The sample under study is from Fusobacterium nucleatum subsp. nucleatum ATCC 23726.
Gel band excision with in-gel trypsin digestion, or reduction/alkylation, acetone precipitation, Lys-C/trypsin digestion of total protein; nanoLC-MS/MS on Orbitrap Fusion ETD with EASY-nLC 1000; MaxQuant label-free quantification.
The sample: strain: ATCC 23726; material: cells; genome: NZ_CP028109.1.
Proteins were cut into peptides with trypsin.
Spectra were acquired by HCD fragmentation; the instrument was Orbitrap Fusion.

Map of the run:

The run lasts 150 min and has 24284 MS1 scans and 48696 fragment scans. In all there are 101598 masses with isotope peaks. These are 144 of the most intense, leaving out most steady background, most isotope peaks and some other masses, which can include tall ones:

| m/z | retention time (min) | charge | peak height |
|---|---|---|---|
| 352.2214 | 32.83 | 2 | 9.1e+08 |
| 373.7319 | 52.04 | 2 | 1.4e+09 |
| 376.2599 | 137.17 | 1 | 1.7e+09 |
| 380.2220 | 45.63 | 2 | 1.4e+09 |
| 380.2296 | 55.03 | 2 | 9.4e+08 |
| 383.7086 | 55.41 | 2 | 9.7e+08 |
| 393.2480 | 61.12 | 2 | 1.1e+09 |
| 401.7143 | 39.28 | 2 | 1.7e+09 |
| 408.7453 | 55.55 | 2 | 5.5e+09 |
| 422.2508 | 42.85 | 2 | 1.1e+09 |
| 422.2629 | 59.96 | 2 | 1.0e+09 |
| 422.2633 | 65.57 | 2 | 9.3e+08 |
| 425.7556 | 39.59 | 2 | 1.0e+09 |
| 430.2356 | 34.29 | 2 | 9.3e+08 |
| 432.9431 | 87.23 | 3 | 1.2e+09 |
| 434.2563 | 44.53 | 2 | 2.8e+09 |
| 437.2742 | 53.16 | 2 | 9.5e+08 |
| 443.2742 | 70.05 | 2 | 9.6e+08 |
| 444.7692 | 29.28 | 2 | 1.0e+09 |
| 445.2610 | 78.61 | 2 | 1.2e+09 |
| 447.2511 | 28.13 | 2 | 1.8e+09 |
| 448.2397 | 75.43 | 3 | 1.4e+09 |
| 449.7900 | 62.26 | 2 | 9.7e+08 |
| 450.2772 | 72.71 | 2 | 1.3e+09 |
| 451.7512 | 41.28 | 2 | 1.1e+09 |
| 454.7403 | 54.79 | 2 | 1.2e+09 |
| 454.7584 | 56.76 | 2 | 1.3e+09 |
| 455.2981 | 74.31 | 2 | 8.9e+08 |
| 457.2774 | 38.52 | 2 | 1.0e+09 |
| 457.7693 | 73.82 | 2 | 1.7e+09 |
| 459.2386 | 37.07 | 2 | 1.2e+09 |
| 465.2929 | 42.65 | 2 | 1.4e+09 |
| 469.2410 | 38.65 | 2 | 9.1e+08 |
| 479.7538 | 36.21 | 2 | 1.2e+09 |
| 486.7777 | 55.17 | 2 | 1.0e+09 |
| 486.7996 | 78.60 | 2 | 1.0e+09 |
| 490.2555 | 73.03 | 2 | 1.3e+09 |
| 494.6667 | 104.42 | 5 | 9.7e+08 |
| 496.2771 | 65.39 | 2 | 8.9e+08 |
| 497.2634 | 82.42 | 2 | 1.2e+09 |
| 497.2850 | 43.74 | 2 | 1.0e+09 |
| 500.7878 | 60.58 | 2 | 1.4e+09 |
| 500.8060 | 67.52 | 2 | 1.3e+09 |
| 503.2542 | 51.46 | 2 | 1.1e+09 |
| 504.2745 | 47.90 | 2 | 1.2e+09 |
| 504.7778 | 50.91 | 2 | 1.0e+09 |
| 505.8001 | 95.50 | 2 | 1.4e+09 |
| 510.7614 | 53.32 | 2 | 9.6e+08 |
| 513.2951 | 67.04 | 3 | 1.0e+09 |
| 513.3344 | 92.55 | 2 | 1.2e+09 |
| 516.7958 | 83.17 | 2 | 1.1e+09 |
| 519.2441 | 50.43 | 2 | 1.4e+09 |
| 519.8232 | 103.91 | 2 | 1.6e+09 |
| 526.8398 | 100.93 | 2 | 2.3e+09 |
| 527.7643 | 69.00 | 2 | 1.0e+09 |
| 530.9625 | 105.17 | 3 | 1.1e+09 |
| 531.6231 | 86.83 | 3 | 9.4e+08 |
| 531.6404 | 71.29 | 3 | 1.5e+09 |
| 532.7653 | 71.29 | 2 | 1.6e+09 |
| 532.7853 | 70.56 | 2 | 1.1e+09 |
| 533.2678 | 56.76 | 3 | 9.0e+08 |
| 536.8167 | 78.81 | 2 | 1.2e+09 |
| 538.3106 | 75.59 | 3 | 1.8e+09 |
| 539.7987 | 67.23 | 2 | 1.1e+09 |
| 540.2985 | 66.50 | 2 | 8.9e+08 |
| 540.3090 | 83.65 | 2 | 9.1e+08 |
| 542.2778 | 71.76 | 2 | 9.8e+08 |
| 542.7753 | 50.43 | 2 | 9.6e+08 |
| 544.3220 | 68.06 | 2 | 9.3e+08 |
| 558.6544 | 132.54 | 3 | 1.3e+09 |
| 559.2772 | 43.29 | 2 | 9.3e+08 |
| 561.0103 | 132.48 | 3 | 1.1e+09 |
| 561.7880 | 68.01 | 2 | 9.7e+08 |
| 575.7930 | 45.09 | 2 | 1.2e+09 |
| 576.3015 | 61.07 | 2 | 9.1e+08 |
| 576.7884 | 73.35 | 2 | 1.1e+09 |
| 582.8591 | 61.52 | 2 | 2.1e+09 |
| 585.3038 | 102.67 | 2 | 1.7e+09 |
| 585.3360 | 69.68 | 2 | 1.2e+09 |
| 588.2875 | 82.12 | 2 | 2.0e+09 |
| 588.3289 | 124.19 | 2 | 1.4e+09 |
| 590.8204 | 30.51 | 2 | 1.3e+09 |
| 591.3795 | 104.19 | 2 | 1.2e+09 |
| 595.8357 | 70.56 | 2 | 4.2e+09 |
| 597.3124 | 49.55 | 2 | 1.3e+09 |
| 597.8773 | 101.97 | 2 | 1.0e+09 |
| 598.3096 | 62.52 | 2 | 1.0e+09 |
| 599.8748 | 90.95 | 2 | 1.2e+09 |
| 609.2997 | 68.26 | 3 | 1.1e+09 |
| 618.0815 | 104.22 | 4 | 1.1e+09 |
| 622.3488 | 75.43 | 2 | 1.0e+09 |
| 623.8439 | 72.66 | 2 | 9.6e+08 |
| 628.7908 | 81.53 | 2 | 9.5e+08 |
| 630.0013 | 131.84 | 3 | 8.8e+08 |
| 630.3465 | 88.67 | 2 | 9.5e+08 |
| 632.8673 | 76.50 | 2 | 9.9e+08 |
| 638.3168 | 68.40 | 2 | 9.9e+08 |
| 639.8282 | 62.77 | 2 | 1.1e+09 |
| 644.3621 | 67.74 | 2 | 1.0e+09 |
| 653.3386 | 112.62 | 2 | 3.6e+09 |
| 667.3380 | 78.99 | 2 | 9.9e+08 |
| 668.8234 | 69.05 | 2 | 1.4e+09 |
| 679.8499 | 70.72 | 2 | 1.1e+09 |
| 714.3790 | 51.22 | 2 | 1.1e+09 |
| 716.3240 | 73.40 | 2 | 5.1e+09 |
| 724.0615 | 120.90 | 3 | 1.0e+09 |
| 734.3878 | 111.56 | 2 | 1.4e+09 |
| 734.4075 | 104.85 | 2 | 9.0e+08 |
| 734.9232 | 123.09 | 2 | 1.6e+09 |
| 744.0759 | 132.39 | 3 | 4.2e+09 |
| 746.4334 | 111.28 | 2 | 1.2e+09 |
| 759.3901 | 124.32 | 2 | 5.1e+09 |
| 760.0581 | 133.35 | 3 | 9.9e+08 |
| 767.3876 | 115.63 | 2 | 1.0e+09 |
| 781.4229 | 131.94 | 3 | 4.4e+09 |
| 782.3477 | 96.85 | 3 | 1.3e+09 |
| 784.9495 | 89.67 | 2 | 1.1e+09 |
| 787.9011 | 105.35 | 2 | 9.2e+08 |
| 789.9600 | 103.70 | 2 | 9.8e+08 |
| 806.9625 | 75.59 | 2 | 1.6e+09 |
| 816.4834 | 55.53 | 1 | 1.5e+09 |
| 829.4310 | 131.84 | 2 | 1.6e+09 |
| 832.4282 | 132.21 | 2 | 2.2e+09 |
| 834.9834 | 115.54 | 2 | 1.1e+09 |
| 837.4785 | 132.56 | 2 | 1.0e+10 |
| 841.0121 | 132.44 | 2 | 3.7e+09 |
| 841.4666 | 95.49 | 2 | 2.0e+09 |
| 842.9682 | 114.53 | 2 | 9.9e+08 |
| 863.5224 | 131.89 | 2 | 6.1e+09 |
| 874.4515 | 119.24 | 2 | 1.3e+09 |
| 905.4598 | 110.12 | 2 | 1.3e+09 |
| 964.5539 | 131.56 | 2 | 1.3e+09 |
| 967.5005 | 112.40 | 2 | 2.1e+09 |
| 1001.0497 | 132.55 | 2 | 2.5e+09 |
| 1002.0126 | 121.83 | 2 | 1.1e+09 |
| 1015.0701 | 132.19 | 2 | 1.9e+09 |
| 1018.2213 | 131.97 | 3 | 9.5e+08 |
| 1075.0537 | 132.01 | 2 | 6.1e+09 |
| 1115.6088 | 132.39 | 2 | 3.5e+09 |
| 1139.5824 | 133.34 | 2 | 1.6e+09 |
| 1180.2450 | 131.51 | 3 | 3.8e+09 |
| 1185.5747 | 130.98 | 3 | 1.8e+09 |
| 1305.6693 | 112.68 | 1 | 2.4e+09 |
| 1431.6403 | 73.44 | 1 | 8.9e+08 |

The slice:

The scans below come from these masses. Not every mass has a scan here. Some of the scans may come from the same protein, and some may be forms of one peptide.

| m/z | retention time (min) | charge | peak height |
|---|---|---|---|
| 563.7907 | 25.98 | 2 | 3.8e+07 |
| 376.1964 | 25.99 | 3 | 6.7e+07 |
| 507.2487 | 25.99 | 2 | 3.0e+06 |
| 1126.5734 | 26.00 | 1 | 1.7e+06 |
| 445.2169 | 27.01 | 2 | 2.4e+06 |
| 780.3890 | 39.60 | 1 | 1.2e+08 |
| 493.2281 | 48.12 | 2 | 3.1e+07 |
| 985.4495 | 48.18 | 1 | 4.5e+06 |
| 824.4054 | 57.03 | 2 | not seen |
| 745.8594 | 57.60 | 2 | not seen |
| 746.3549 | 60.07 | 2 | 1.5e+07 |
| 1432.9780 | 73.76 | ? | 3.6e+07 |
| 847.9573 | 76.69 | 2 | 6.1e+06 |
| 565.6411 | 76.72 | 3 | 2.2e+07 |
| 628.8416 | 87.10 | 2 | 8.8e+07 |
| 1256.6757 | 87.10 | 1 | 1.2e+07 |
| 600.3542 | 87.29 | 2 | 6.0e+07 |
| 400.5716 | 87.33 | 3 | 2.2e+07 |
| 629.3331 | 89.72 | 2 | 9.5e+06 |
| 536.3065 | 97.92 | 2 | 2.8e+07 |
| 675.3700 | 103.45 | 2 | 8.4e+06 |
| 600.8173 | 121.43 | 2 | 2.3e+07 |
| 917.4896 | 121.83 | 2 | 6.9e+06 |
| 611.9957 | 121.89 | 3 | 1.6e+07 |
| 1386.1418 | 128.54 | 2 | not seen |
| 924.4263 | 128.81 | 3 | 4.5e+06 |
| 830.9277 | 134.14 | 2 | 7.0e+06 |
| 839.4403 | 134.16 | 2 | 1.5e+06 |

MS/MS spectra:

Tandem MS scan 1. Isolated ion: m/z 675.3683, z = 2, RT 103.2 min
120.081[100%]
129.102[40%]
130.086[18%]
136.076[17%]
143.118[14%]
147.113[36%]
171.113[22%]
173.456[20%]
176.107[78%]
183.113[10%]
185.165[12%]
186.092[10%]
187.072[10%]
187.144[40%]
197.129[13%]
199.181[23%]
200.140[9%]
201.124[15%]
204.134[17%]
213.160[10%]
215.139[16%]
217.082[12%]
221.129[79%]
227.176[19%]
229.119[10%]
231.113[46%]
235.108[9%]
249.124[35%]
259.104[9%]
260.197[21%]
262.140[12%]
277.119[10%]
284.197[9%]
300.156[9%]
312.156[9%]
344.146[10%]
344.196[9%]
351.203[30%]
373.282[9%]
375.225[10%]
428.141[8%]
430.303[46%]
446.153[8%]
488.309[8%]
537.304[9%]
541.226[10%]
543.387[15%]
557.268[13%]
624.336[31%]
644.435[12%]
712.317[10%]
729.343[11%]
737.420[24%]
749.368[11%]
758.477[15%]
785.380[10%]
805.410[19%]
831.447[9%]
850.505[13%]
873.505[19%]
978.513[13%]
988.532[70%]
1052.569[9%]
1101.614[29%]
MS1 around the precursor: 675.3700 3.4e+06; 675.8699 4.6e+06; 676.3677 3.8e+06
Candidate: FTLN(+0.98)DNTLGLLK
P(correct): 0.99
Peak identities:
* 120.08 = F immonium
* 221.13 = a2
* 988.53 = y9
* 430.30 = y4
* 231.11 = b2-H2O
* 187.14 = TL-CO internal
* 129.10 = y1-H2O
* 147.11 = y1
* 249.12 = b2
* 1101.61 = y10
* 199.18 = LL-CO internal
* 171.11 = LG internal
* 260.20 = y2
* 873.51 = y8
* 227.18 = LL internal
* 130.09 = y1-NH3
* 215.14 = TL internal
* 758.48 = y7
* 201.12 = LN(+0.98)-CO internal
* 543.39 = y5
* 143.12 = LG-CO internal
* 197.13 = TL-H2O internal
* 644.44 = y6
* 344.15 = LN(+0.98)D internal
* 229.12 = LN(+0.98) internal
* 344.20 = b3-H2O
* 284.20 = LGL internal
* 373.28 = y3
* 446.15 = N(+0.98)DNT internal

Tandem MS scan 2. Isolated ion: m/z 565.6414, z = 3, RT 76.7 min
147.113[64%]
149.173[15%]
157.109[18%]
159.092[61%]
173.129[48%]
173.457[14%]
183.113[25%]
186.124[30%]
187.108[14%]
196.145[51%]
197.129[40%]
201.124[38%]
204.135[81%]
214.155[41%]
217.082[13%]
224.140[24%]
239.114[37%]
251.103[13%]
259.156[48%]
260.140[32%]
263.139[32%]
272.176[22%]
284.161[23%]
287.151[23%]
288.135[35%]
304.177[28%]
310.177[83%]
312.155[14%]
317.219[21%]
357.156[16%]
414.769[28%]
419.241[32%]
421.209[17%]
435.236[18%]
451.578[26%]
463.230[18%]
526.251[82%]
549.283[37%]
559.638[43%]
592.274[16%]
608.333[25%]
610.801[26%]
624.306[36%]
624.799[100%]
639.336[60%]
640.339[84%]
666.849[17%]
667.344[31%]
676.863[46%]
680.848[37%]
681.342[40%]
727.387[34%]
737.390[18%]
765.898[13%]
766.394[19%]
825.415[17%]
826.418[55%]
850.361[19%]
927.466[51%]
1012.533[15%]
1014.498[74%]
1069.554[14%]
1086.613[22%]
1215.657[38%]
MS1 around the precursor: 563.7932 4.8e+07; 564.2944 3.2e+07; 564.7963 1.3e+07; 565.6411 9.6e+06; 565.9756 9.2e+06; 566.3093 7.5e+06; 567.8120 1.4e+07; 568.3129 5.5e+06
Candidate: QLTHEEEIREILGK
P(correct): 0.99
Peak identities:
* 624.80 = b10-NH3++
* 204.14 = y2
* 147.11 = y1
* 676.86 = y11++
* 559.64 = precursor-H2O+++
* 214.16 = a2
* 681.34 = b11-NH3++
* 1215.66 = y10
* 680.85 = b11-H2O++
* 624.31 = b10-H2O++
* 727.39 = y12++
* 186.12 = y2-H2O
* 414.77 = y7++
* 451.58 = y11+++
* 608.33 = y10++
* 224.14 = b2-H2O
* 1086.61 = y9
* 317.22 = y3
* 850.36 = b7-NH3
* 766.39 = b13-NH3++
* 737.39 = b12-H2O++
* 463.23 = b4-NH3
* 592.27 = b5-NH3
* 187.11 = y2-NH3
* 765.90 = b13-H2O++

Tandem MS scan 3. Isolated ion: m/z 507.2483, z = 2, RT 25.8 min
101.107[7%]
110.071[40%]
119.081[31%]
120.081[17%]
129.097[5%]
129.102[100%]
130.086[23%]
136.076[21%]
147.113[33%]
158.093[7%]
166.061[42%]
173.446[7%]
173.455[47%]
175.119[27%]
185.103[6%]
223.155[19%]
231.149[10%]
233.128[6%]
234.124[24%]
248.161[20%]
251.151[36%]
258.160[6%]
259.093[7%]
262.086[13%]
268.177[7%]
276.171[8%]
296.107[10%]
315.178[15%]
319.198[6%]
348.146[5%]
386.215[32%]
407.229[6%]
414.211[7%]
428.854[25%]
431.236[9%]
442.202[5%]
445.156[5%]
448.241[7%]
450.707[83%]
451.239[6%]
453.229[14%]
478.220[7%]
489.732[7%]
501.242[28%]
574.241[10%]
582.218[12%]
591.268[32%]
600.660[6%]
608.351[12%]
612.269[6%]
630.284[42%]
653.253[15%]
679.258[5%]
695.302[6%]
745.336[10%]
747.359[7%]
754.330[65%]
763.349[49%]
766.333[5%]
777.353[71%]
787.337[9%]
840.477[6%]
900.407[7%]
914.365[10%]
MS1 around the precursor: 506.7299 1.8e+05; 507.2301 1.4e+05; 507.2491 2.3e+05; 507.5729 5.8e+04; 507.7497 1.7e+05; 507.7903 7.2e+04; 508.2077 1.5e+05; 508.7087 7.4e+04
Candidate: IHGEEEATK
P(correct): 0.99
Peak identities:
* 129.10 = y1-H2O
* 450.71 = y8++
* 763.35 = y7
* 110.07 = H immonium
* 251.15 = b2
* 147.11 = y1
* 130.09 = y1-NH3
* 248.16 = y2
* 223.16 = a2
* 745.34 = y7-H2O
* 101.11 = K immonium
* 448.24 = y4
* 900.41 = y8
* 319.20 = y3
* 695.30 = b6
* 445.16 = GEEE internal
* 766.33 = b7

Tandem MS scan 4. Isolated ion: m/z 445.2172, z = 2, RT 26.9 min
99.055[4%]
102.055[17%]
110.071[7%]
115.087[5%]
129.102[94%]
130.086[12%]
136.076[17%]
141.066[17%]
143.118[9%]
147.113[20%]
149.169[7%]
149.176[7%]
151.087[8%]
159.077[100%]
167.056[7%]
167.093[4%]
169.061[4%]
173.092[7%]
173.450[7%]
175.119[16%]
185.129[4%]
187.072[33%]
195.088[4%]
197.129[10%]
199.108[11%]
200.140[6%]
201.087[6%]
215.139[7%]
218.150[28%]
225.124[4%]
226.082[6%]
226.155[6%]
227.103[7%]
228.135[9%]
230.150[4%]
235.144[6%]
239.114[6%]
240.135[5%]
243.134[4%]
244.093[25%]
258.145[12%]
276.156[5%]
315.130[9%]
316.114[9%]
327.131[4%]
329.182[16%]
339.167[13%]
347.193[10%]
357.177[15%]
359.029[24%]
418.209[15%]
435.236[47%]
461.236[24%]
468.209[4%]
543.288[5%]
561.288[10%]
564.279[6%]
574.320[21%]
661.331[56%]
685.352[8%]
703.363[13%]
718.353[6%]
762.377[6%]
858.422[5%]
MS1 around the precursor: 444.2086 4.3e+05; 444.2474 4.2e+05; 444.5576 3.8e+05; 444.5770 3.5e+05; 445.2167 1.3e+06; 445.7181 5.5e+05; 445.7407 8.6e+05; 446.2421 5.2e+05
Candidate: DAEINEAK
P(correct): 0.99
Peak identities:
* 159.08 = a2
* 129.10 = y1-H2O
* 187.07 = b2
* 218.15 = y2
* 461.24 = y4
* 574.32 = y5
* 147.11 = y1
* 102.06 = E immonium
* 329.18 = y3-H2O
* 357.18 = EIN internal
* 703.36 = y6
* 339.17 = EIN-H2O internal
* 130.09 = y1-NH3
* 347.19 = y3
* 315.13 = NEA internal
* 316.11 = b3
* 685.35 = y6-H2O
* 200.14 = y2-H2O
* 169.06 = b2-H2O

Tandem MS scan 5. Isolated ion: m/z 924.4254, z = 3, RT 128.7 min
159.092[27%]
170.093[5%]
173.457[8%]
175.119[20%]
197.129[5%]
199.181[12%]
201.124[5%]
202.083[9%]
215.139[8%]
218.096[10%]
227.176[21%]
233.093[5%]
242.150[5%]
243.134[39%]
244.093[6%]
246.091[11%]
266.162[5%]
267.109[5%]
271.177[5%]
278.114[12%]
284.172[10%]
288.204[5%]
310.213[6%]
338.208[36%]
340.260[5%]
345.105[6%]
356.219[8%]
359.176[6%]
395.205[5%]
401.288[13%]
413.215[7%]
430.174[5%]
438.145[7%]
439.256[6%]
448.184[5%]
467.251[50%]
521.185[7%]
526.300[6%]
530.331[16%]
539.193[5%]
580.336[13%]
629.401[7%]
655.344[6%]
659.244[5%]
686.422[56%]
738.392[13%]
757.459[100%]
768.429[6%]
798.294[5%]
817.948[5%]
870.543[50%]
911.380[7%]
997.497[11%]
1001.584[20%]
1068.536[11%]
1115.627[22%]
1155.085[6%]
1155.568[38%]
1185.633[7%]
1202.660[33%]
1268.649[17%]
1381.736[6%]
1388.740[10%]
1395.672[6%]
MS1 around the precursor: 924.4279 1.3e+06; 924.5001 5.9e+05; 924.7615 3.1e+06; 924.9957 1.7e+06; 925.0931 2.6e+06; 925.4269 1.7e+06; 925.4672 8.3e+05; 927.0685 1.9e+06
Candidate: YNC(+57.02)TMQLGGDDQWSNMIAGVELLR
P(correct): 0.99
Peak identities:
* 757.46 = y7
* 686.42 = y6
* 870.54 = y8
* 243.13 = EL internal
* 338.21 = ELL-H2O internal
* 1202.66 = y11
* 159.09 = W immonium
* 1115.63 = y10
* 227.18 = LL internal
* 175.12 = y1
* 1001.58 = y9
* 530.33 = y4
* 401.29 = y3
* 278.11 = b2
* 199.18 = LL-CO internal
* 246.09 = NM internal
* 1388.74 = y12
* 218.10 = NM-CO internal
* 202.08 = SN internal
* 356.22 = ELL internal
* 215.14 = EL-CO internal
* 911.38 = b7
* 521.19 = b4-H2O
* 438.15 = b3
* 1185.63 = y11-NH3
* 629.40 = y5
* 244.09 = DQ internal
* 345.11 = GGDD internal
* 359.18 = NMI internal
* 430.17 = DQW internal
* 242.15 = QL internal
* 288.20 = y2
* 798.29 = b6
* 271.18 = y2-NH3
* 539.19 = b4

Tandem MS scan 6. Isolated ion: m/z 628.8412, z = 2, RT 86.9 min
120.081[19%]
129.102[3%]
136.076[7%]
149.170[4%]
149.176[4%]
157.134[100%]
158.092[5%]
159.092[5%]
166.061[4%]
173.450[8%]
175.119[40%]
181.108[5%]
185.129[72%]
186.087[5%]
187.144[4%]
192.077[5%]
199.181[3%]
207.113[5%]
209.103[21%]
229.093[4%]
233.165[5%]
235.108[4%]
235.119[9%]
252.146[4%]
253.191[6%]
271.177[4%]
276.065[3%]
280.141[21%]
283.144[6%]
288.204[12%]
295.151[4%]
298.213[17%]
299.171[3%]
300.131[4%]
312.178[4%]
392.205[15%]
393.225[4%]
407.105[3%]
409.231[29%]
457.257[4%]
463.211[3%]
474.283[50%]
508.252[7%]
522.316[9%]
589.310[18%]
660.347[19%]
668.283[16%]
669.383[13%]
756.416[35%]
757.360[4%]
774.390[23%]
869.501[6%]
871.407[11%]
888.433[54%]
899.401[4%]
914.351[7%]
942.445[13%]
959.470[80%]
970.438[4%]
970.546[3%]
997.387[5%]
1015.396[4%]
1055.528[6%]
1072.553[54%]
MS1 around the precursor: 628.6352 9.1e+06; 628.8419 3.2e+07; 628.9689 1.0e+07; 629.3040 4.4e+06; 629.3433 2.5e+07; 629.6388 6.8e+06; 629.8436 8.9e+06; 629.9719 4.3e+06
Candidate: AILANNADWLR
P(correct): 0.99
Peak identities:
* 157.13 = a2
* 959.47 = y8
* 185.13 = b2
* 1072.55 = y9
* 888.43 = y7
* 474.28 = y3
* 175.12 = y1
* 774.39 = y6
* 660.35 = y5
* 589.31 = y4
* 298.21 = b3
* 942.45 = y8-NH3
* 288.20 = y2
* 871.41 = y7-NH3
* 1055.53 = y9-NH3
* 158.09 = y1-NH3
* 159.09 = W immonium
* 186.09 = AN internal
* 229.09 = NN internal
* 271.18 = y2-NH3
* 300.13 = ANN internal
* 757.36 = y6-NH3
* 457.26 = y3-NH3
* 299.17 = LAN internal

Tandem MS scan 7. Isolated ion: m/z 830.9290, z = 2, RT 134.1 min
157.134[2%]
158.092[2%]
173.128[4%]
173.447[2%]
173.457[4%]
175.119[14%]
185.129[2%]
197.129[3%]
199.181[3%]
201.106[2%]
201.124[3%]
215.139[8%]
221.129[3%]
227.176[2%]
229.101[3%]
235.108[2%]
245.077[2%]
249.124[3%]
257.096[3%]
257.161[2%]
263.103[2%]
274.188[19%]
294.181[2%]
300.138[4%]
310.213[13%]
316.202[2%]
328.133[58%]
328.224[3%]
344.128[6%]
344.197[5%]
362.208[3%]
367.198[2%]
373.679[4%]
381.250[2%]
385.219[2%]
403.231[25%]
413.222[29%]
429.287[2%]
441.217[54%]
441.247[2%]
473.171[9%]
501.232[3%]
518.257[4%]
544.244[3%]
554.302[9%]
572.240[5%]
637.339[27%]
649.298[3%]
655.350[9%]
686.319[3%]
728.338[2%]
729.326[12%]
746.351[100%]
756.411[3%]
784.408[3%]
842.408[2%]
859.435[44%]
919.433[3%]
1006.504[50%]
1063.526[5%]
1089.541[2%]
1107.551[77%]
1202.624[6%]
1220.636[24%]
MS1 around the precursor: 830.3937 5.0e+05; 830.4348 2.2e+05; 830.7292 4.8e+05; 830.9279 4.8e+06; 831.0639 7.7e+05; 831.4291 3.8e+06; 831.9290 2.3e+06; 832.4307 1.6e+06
Candidate: C(+39.99)LALLTFLPMDEVR
P(correct): 0.75
Peak identities:
* 746.35 = y6
* 1107.55 = y9
* 328.13 = b3
* 441.22 = b4
* 1006.50 = y8
* 859.44 = y7
* 413.22 = a4
* 637.34 = b6-H2O
* 403.23 = y3
* 1220.64 = y10
* 274.19 = y2
* 175.12 = y1
* 310.21 = LLT-H2O internal
* 729.33 = y6-NH3
* 473.17 = PMDE internal
* 554.30 = b5
* 655.35 = b6
* 215.14 = LT internal
* 344.13 = PMD internal
* 1202.62 = y10-H2O
* 344.20 = LTF-H2O internal
* 572.24 = PMDEV internal
* 300.14 = a3
* 518.26 = y4
* 328.22 = LLT internal
* 249.12 = TF internal
* 229.10 = a2
* 199.18 = LL-CO internal
* 649.30 = y5
* 221.13 = TF-CO internal
* 784.41 = b7-H2O
* 362.21 = LTF internal
* 257.10 = b2
* 501.23 = y4-NH3
* 197.13 = LT-H2O internal
* 1089.54 = y9-H2O
* 842.41 = y7-NH3
* 227.18 = LL internal
* 257.16 = y2-NH3
* 158.09 = y1-NH3
* 728.34 = y6-H2O
* 385.22 = y3-H2O
* 157.13 = LA-CO internal
* 245.08 = DE internal
* 185.13 = LA internal

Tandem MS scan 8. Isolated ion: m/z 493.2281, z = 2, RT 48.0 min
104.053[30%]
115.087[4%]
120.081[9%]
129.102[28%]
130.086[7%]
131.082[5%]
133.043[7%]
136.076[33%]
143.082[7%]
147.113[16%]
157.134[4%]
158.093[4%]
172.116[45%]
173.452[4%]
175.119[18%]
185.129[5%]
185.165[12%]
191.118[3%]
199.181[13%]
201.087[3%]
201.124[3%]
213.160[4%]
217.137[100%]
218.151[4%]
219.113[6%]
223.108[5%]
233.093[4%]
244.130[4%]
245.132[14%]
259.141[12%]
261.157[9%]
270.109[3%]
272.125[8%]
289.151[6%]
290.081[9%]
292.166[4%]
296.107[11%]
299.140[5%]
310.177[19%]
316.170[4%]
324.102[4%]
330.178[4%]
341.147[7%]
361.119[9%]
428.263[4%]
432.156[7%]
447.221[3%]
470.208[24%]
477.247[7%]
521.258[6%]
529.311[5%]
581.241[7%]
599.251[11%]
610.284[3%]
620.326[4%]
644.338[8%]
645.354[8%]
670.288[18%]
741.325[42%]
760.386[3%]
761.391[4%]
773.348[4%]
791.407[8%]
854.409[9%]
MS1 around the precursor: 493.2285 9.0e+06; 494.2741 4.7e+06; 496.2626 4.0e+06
Candidate: MLAAEC(+57.02)YK
P(correct): 0.99
Peak identities:
* 217.14 = a2
* 741.33 = y6
* 136.08 = Y immonium
* 104.05 = M immonium
* 129.10 = y1-H2O
* 470.21 = y3
* 310.18 = y2
* 670.29 = y5
* 147.11 = y1
* 245.13 = b2
* 296.11 = C(+57.02)Y-CO internal
* 599.25 = y4
* 854.41 = y7
* 290.08 = EC(+57.02) internal
* 361.12 = AEC(+57.02) internal
* 272.13 = AAE internal
* 143.08 = AA internal
* 581.24 = y4-H2O
* 432.16 = AAEC(+57.02) internal
* 130.09 = y1-NH3
* 133.04 = C(cam) immonium
* 185.13 = LA internal
* 316.17 = b3
* 157.13 = LA-CO internal
* 324.10 = C(+57.02)Y internal
* 115.09 = AA-CO internal
* 292.17 = y2-H2O
* 201.09 = AE internal

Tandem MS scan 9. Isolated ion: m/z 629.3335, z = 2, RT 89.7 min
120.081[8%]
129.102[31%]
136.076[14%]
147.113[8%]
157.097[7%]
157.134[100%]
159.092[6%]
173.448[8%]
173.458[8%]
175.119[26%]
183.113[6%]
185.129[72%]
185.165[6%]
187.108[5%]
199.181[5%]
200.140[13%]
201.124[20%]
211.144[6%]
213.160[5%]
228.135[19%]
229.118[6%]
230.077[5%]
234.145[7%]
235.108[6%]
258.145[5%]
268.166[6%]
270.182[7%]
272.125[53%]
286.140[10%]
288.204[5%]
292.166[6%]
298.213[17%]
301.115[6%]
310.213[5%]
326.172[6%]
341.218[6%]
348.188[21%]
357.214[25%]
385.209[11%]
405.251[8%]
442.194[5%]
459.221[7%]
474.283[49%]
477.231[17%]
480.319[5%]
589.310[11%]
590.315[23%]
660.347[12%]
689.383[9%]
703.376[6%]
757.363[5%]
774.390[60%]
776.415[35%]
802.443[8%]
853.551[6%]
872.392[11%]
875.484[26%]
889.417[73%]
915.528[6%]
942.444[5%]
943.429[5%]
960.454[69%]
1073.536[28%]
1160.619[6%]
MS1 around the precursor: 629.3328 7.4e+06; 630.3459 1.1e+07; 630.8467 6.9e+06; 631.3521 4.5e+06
Compared with scan 6, this peptide measures about 0.98 Da heavier. The peaks in common include that scan's b2, b3, y1, y2, y3, y4, y5 and y6. Shifted by that mass: that scan's y7 to 889.42, y8 to 960.45, y9 to 1073.54.
Candidate: AILAN(+0.98)NADWLR
P(correct): 0.99
Peak identities:
* 157.13 = a2
* 889.42 = y7
* 185.13 = b2
* 960.45 = y8
* 774.39 = y6
* 474.28 = y3
* 1073.54 = y9
* 175.12 = y1
* 298.21 = b3
* 660.35 = y5
* 589.31 = y4
* 872.39 = y7-NH3
* 301.12 = AN(+0.98)N internal
* 159.09 = W immonium
* 943.43 = y8-NH3
* 942.44 = y8-H2O
* 288.20 = y2
* 230.08 = N(+0.98)N internal
* 757.36 = y6-NH3

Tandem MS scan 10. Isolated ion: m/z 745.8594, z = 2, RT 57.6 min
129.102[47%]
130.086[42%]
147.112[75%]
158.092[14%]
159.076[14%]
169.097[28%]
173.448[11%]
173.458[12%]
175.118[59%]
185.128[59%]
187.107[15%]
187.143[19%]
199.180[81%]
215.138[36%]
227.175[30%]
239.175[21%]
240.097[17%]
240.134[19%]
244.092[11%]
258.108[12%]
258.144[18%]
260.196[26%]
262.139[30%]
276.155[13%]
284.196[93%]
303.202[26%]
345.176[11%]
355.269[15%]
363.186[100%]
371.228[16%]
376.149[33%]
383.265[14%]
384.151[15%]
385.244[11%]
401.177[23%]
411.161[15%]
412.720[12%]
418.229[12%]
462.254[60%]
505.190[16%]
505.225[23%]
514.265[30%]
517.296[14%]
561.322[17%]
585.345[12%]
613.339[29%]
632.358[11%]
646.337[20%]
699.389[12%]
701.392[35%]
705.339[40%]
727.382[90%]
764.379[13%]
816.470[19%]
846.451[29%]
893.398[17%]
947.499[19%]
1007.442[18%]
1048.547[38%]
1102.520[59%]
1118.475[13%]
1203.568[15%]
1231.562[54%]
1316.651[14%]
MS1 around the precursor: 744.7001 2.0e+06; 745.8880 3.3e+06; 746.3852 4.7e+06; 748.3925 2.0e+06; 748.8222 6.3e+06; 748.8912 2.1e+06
Candidate: LIEQNGMSLNDEK
P(correct): 0.99
Peak identities:
* 199.18 = a2
* 147.11 = y1
* 129.10 = y1-H2O
* 130.09 = y1-NH3
* 705.34 = y6
* 227.18 = b2
* 505.23 = y4
* 1007.44 = y9
* 258.14 = y2-H2O
* 893.40 = y8
* 1118.48 = y10-NH3
* 276.16 = y2

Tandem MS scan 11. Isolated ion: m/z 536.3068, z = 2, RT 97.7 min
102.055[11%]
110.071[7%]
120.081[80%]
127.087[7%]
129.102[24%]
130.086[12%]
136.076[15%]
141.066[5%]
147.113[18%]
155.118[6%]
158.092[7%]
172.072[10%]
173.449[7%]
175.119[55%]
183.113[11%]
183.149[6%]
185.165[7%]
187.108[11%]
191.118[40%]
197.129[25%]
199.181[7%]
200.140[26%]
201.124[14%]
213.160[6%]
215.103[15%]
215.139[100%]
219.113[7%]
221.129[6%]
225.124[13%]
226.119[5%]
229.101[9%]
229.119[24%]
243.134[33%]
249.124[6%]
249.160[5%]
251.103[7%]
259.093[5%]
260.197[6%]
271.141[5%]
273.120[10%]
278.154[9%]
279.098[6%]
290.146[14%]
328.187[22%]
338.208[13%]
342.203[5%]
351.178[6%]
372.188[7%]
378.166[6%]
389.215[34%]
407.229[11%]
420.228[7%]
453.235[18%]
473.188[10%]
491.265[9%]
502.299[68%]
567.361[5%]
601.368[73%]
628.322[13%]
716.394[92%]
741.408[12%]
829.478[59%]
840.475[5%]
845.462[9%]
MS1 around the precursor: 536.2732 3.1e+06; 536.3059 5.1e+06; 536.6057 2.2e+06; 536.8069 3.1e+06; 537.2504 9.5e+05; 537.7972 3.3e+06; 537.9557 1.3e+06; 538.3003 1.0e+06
Candidate: ELLDVLVDR
P(correct): 0.99
Peak identities:
* 215.14 = a2
* 716.39 = y6
* 601.37 = y5
* 502.30 = y4
* 829.48 = y7
* 175.12 = y1
* 389.22 = y3
* 243.13 = b2
* 229.12 = LD internal
* 328.19 = LDV internal
* 453.24 = b4-H2O
* 215.10 = DV internal
* 201.12 = LD-CO internal
* 290.15 = y2
* 338.21 = b3-H2O
* 225.12 = b2-H2O
* 187.11 = DV-CO internal
* 102.06 = a1
* 273.12 = y2-NH3
* 158.09 = y1-NH3
* 372.19 = y3-NH3
* 185.17 = VL-CO internal
* 213.16 = VL internal
* 342.20 = LLD internal

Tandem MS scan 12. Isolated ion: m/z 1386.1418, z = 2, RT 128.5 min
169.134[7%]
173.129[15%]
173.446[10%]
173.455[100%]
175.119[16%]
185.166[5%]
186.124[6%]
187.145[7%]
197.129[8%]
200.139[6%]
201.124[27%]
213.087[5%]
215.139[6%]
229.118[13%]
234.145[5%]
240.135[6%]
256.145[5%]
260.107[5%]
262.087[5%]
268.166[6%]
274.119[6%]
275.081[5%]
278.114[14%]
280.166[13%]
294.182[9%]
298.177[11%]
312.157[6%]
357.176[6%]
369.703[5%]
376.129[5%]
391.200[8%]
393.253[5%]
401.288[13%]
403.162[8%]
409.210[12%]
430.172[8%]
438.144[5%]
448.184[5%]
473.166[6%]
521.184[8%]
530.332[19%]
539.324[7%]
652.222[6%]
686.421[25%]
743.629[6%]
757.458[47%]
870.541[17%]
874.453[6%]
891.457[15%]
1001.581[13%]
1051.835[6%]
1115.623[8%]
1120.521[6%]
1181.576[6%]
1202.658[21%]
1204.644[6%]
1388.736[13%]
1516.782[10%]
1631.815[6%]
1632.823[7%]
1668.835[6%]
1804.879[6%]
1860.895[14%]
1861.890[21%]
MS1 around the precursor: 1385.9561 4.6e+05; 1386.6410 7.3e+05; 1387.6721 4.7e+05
The same neutral mass as scan 5, in a different charge state and at about the same time. Shared peaks include scan 5's y4, y6, y7, y8, y9, y10, y11 and y12.
Candidate: YNC(+57.02)TMQLGGDDQWSNMIAGVELLR
P(correct): 0.90
Peak identities:
* 757.46 = y7
* 686.42 = y6
* 1861.89 = y17 M+1
* 1202.66 = y11
* 530.33 = y4
* 870.54 = y8
* 175.12 = y1
* 1860.90 = y17
* 278.11 = b2
* 1388.74 = y12
* 401.29 = y3
* 1001.58 = y9
* 430.17 = DQW internal
* 521.18 = b4-H2O
* 1115.62 = y10
* 1632.82 = y14 M+1
* 652.22 = b5-H2O
* 1631.82 = y14
* 357.18 = AGVE internal
* 376.13 = NC(+57.02)T internal
* 438.14 = b3
* 260.11 = b2-H2O

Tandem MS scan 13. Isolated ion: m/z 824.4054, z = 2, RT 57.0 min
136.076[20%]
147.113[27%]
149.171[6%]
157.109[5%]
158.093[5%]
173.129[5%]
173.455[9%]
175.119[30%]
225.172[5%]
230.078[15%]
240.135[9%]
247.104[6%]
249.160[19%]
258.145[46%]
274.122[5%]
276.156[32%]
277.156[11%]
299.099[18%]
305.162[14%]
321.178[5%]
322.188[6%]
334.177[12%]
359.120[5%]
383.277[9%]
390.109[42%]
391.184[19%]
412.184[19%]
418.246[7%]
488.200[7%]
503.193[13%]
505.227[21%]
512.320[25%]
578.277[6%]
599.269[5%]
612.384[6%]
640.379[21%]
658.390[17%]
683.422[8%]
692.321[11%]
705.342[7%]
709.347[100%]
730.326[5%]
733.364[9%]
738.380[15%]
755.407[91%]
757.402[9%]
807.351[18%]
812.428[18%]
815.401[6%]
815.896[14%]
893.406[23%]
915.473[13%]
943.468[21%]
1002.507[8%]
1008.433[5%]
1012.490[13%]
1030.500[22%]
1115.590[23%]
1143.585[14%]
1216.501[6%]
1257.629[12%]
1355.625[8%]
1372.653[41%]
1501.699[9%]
Relative to scan 10, this peptide measures about 157.09 Da heavier. The peaks in common include that scan's y1, y2, y4, y6 and y8.
Candidate: RLIEQN(+0.98)GMSLNDEK
P(correct): 0.99
Peak identities:
* 755.41 = b6
* 258.15 = y2-H2O
* 1372.65 = b12
* 276.16 = y2
* 147.11 = y1
* 512.32 = b4
* 1115.59 = a10
* 893.41 = y8
* 1030.50 = b9
* 505.23 = y4
* 943.47 = b8
* 640.38 = b5
* 391.18 = y3
* 812.43 = b7
* 230.08 = ND internal
* 738.38 = b6-NH3
* 1143.59 = b10
* 815.90 = precursor-NH3++
* 915.47 = a8
* 1012.49 = b9-H2O
* 1257.63 = b11
* 383.28 = b3
* 1501.70 = b13
* 1355.63 = b12-NH3
* 1002.51 = a9
* 705.34 = y6
* 488.20 = y4-NH3
* 612.38 = a5
* 815.40 = precursor-H2O++
* 1008.43 = y9
* 359.12 = NDE internal

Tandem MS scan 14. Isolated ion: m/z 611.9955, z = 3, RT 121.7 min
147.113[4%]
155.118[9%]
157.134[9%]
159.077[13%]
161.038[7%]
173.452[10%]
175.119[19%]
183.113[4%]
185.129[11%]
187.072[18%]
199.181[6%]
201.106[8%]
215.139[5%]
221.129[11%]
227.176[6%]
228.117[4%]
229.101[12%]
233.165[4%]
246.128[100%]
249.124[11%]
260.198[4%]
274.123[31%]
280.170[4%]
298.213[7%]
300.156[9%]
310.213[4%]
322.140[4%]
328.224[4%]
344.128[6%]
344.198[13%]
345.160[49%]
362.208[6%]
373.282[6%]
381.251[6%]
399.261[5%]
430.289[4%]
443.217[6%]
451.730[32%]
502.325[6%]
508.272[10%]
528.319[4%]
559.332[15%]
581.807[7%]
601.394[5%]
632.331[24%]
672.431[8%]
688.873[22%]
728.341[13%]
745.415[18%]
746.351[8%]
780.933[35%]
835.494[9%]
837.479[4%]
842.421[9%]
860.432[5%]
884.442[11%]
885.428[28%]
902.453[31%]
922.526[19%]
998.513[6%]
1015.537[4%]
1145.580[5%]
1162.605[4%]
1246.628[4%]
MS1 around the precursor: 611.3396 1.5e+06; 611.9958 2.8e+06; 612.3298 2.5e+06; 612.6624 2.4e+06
Candidate: C(+57.02)LALLTFLPMDEVRR
P(correct): 0.99
Peak identities:
* 246.13 = a2
* 345.16 = b3
* 780.93 = y13++
* 451.73 = y7++
* 274.12 = b2
* 902.45 = y7
* 885.43 = y7-NH3
* 632.33 = y10++
* 688.87 = y11++
* 175.12 = y1
* 745.42 = y12++
* 559.33 = y4
* 728.34 = PMDEVR internal
* 344.20 = LTF-H2O internal
* 229.10 = PM internal
* 185.13 = LA internal
* 884.44 = y7-H2O
* 221.13 = TF-CO internal
* 249.12 = TF internal
* 508.27 = y8++
* 157.13 = LA-CO internal
* 201.11 = PM-CO internal
* 581.81 = y9++
* 298.21 = LAL internal
* 344.13 = PMD internal
* 998.51 = y8-NH3
* 227.18 = LL internal
* 199.18 = LL-CO internal
* 362.21 = LTF internal
* 443.22 = y7-NH3++
* 215.14 = LT internal
* 399.26 = ALLT internal
* 1145.58 = y9-NH3
* 430.29 = y3
* 1015.54 = y8
* 280.17 = y4++
* 310.21 = LLT-H2O internal
* 328.22 = LLT internal
* 837.48 = y14++
* 1246.63 = y10-NH3
* 1162.61 = y9

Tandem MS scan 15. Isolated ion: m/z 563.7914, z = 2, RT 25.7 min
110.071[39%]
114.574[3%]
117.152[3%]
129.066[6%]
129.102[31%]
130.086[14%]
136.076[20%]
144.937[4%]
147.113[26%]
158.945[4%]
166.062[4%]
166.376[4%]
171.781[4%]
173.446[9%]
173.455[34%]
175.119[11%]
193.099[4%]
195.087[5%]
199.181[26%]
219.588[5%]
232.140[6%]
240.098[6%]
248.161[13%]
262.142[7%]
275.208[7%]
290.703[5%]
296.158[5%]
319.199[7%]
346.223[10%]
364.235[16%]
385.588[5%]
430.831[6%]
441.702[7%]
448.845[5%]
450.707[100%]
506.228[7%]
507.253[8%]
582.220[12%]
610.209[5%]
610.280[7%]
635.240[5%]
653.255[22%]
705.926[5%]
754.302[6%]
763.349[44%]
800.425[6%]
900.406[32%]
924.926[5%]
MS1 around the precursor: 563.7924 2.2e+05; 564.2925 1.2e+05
Relative to scan 3, this peptide measures about 113.09 Da heavier. The two peak together, so the shorter may have broken off the longer in the ion source. Recurring here: scan 3's y1, y2, y3, y7, y8 and y8++. Shifted by that mass: scan 3's b2 to 364.24 (b3 here).
Candidate: IIHGEEEATK
P(correct): 0.99
Peak identities:
* 450.71 = y8++
* 763.35 = y7
* 110.07 = H immonium
* 900.41 = y8
* 129.10 = y1-H2O
* 199.18 = a2
* 147.11 = y1
* 364.24 = b3
* 130.09 = y1-NH3
* 248.16 = y2
* 346.22 = b3-H2O
* 507.25 = y9++
* 319.20 = y3
* 441.70 = y8-H2O++
* 195.09 = HG internal

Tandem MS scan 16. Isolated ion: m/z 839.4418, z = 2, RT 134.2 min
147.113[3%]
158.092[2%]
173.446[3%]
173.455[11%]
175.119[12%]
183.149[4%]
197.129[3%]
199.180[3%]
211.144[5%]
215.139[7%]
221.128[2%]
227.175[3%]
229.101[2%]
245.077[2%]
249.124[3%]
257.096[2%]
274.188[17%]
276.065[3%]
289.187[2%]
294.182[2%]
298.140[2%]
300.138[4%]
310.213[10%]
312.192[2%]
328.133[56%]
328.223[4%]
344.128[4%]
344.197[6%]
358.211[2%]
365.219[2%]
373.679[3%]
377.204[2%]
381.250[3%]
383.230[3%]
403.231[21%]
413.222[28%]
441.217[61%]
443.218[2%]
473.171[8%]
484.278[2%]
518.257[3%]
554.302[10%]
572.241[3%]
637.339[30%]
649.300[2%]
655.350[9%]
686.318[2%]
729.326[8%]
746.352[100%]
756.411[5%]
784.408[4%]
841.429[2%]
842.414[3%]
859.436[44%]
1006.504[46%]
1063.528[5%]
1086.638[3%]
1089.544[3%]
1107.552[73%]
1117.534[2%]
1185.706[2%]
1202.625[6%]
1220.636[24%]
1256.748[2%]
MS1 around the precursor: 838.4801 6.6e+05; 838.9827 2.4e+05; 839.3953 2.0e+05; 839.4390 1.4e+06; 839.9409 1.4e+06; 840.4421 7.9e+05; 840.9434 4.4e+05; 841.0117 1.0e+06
Compared with scan 14, the neutral mass is about 156.10 Da lighter. Shared peaks include scan 14's y1. Shifted by that mass: that scan's y3 to 274.19 (y2 here), y4 to 403.23 (y3 here), y7 to 746.35 (y6 here), y8 to 859.44 (y7 here), y9 to 1006.50 (y8 here).
Candidate: C(+57.02)LALLTFLPMDEVR
P(correct): 0.99
Peak identities:
* 746.35 = y6
* 1107.55 = y9
* 1006.50 = y8
* 859.44 = y7
* 1220.64 = y10
* 403.23 = y3
* 274.19 = y2
* 175.12 = y1
* 310.21 = LLT-H2O internal
* 473.17 = PMDE internal
* 729.33 = y6-NH3
* 215.14 = LT internal
* 1202.63 = y10-H2O
* 211.14 = LP internal
* 328.22 = LLT internal
* 344.13 = PMD internal
* 183.15 = LP-CO internal
* 249.12 = TF internal
* 518.26 = y4
* 199.18 = LL-CO internal
* 572.24 = PMDEV internal
* 227.18 = LL internal
* 842.41 = y7-NH3
* 197.13 = LT-H2O internal
* 1089.54 = y9-H2O
* 229.10 = PM internal
* 649.30 = y5
* 358.21 = FLP internal
* 245.08 = DE internal
* 158.09 = y1-NH3
* 221.13 = TF-CO internal
* 841.43 = y7-H2O

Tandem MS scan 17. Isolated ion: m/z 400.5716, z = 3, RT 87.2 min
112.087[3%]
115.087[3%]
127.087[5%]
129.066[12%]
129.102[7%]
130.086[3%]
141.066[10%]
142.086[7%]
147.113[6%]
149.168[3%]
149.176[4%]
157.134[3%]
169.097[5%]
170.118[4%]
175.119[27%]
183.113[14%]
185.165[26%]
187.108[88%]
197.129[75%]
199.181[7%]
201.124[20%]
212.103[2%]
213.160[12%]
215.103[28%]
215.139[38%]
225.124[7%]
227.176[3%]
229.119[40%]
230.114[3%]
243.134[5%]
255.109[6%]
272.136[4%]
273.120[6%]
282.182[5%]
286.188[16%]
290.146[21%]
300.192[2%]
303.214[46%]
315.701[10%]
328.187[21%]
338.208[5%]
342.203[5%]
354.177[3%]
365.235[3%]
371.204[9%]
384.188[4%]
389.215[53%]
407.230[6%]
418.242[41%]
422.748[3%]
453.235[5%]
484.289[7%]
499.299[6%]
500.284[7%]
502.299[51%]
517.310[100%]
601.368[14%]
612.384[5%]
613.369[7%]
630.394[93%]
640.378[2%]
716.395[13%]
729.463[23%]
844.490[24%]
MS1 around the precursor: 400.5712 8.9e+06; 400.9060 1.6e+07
Against scan 11, the neutral mass is about 128.09 Da heavier. Shared peaks include that scan's b2. Shifted by that mass: scan 11's y1 to 303.21 (y2 here), y2 to 418.24 (y3 here), y3 to 517.31 (y4 here), y4 to 630.39 (y5 here), y5 to 729.46 (y6 here).
Candidate: ELLDVLVDRK
P(correct): 0.99
Peak identities:
* 517.31 = y4
* 630.39 = y5
* 187.11 = DV-CO internal
* 303.21 = y2
* 418.24 = y3
* 229.12 = LD internal
* 215.14 = a2
* 215.10 = DV internal
* 185.17 = VL-CO internal
* 844.49 = y7
* 729.46 = y6
* 328.19 = LDV internal
* 201.12 = LD-CO internal
* 286.19 = y2-NH3
* 213.16 = VL internal
* 315.70 = y5++
* 371.20 = VDR internal
* 613.37 = y5-NH3
* 500.28 = y4-NH3
* 484.29 = LVDR internal
* 225.12 = b2-H2O
* 129.10 = y1-H2O
* 199.18 = LL-CO internal
* 499.30 = y4-H2O
* 147.11 = y1
* 243.13 = b2
* 338.21 = b3-H2O
* 342.20 = LLD internal
* 612.38 = y5-H2O
* 453.24 = b4-H2O
* 272.14 = DR internal
* 365.24 = y6++
* 130.09 = y1-NH3
* 422.75 = y7++
* 227.18 = LL internal
* 112.09 = R-NH3 immonium

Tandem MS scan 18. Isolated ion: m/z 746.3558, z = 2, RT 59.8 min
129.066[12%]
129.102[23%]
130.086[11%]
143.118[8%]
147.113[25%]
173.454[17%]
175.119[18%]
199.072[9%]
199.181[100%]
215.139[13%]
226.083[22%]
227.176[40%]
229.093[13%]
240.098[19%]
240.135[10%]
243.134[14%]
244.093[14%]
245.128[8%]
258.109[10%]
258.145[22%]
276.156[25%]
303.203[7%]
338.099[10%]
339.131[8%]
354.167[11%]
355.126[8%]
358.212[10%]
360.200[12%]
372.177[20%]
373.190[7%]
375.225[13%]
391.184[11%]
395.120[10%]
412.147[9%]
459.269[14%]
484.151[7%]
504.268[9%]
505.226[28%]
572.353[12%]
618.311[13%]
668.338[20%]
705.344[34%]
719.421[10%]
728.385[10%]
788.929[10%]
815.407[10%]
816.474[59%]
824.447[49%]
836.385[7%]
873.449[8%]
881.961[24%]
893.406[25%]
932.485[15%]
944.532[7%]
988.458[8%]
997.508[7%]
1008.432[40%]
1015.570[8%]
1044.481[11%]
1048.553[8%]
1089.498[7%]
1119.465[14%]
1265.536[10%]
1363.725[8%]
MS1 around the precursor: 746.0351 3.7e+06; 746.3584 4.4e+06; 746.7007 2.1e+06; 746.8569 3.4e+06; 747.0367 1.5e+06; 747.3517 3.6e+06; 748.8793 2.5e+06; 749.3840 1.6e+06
Compared with scan 10, the neutral mass is about 0.99 Da heavier. Recurring here: scan 10's b2, y1, y2, y4, y6 and y8. Shifted by that mass: scan 10's y9 to 1008.43.
Candidate: LIEQN(+0.98)GMSLNDEK
P(correct): 0.99
Peak identities:
* 199.18 = a2
* 1008.43 = y9
* 227.18 = b2
* 705.34 = y6
* 505.23 = y4
* 276.16 = y2
* 893.41 = y8
* 147.11 = y1
* 129.10 = y1-H2O
* 258.15 = y2-H2O
* 1119.47 = y10-NH3
* 618.31 = y5
* 391.18 = y3
* 130.09 = y1-NH3
* 1265.54 = y11
* 836.39 = y7

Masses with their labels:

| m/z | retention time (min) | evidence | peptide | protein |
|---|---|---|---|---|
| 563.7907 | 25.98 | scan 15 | IIHGEEEATK | tyrS |
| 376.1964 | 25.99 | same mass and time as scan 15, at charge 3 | IIHGEEEATK | tyrS |
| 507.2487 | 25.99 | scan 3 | IHGEEEATK | tyrS |
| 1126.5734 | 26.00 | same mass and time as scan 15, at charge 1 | IIHGEEEATK | tyrS |
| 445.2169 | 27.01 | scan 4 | DAEINEAK | tyrS |
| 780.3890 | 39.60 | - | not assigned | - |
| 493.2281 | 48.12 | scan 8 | MLAAEC(+57.02)YK | tyrS |
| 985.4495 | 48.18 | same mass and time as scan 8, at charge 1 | MLAAEC(+57.02)YK | tyrS |
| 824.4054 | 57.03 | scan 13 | RLIEQN(+0.98)GMSLNDEK | tyrS |
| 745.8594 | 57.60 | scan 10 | LIEQNGMSLNDEK | tyrS |
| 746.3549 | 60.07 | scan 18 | LIEQN(+0.98)GMSLNDEK | tyrS |
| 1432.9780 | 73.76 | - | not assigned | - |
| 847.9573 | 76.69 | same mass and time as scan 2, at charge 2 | QLTHEEEIREILGK | tyrS |
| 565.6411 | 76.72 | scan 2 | QLTHEEEIREILGK | tyrS |
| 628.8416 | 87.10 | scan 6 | AILANNADWLR | tyrS |
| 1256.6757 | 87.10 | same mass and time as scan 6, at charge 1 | AILANNADWLR | tyrS |
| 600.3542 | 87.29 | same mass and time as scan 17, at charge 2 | ELLDVLVDRK | tyrS |
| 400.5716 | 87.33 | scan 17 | ELLDVLVDRK | tyrS |
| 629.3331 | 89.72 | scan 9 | AILAN(+0.98)NADWLR | tyrS |
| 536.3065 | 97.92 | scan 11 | ELLDVLVDR | tyrS |
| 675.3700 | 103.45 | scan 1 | FTLN(+0.98)DNTLGLLK | tyrS |
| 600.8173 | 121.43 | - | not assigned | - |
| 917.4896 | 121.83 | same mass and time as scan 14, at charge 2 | C(+57.02)LALLTFLPMDEVRR | tyrS |
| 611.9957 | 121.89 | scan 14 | C(+57.02)LALLTFLPMDEVRR | tyrS |
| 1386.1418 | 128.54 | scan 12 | YNC(+57.02)TMQLGGDDQWSNMIAGVELLR | tyrS |
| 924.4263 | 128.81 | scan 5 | YNC(+57.02)TMQLGGDDQWSNMIAGVELLR | tyrS |
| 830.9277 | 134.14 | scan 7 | C(+39.99)LALLTFLPMDEVR (uncertain) | tyrS, if the peptide is right |
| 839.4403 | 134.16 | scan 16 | C(+57.02)LALLTFLPMDEVR | tyrS |

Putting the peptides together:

- Scans 1, 2, 3, 4, 5, 6, 8, 9, 10, 11, 12, 13, 14, 15, 16, 17 and 18: 14 peptides of Tyrosine--tRNA ligase (tyrS, Q8RH57). These scans cover residues 20-33, 121-131, 151-158, 187-210, 268-282, 288-295, 305-314, 345-354, 364-377 and 383-394 of its 406 residues. Scan 7 may belong here too.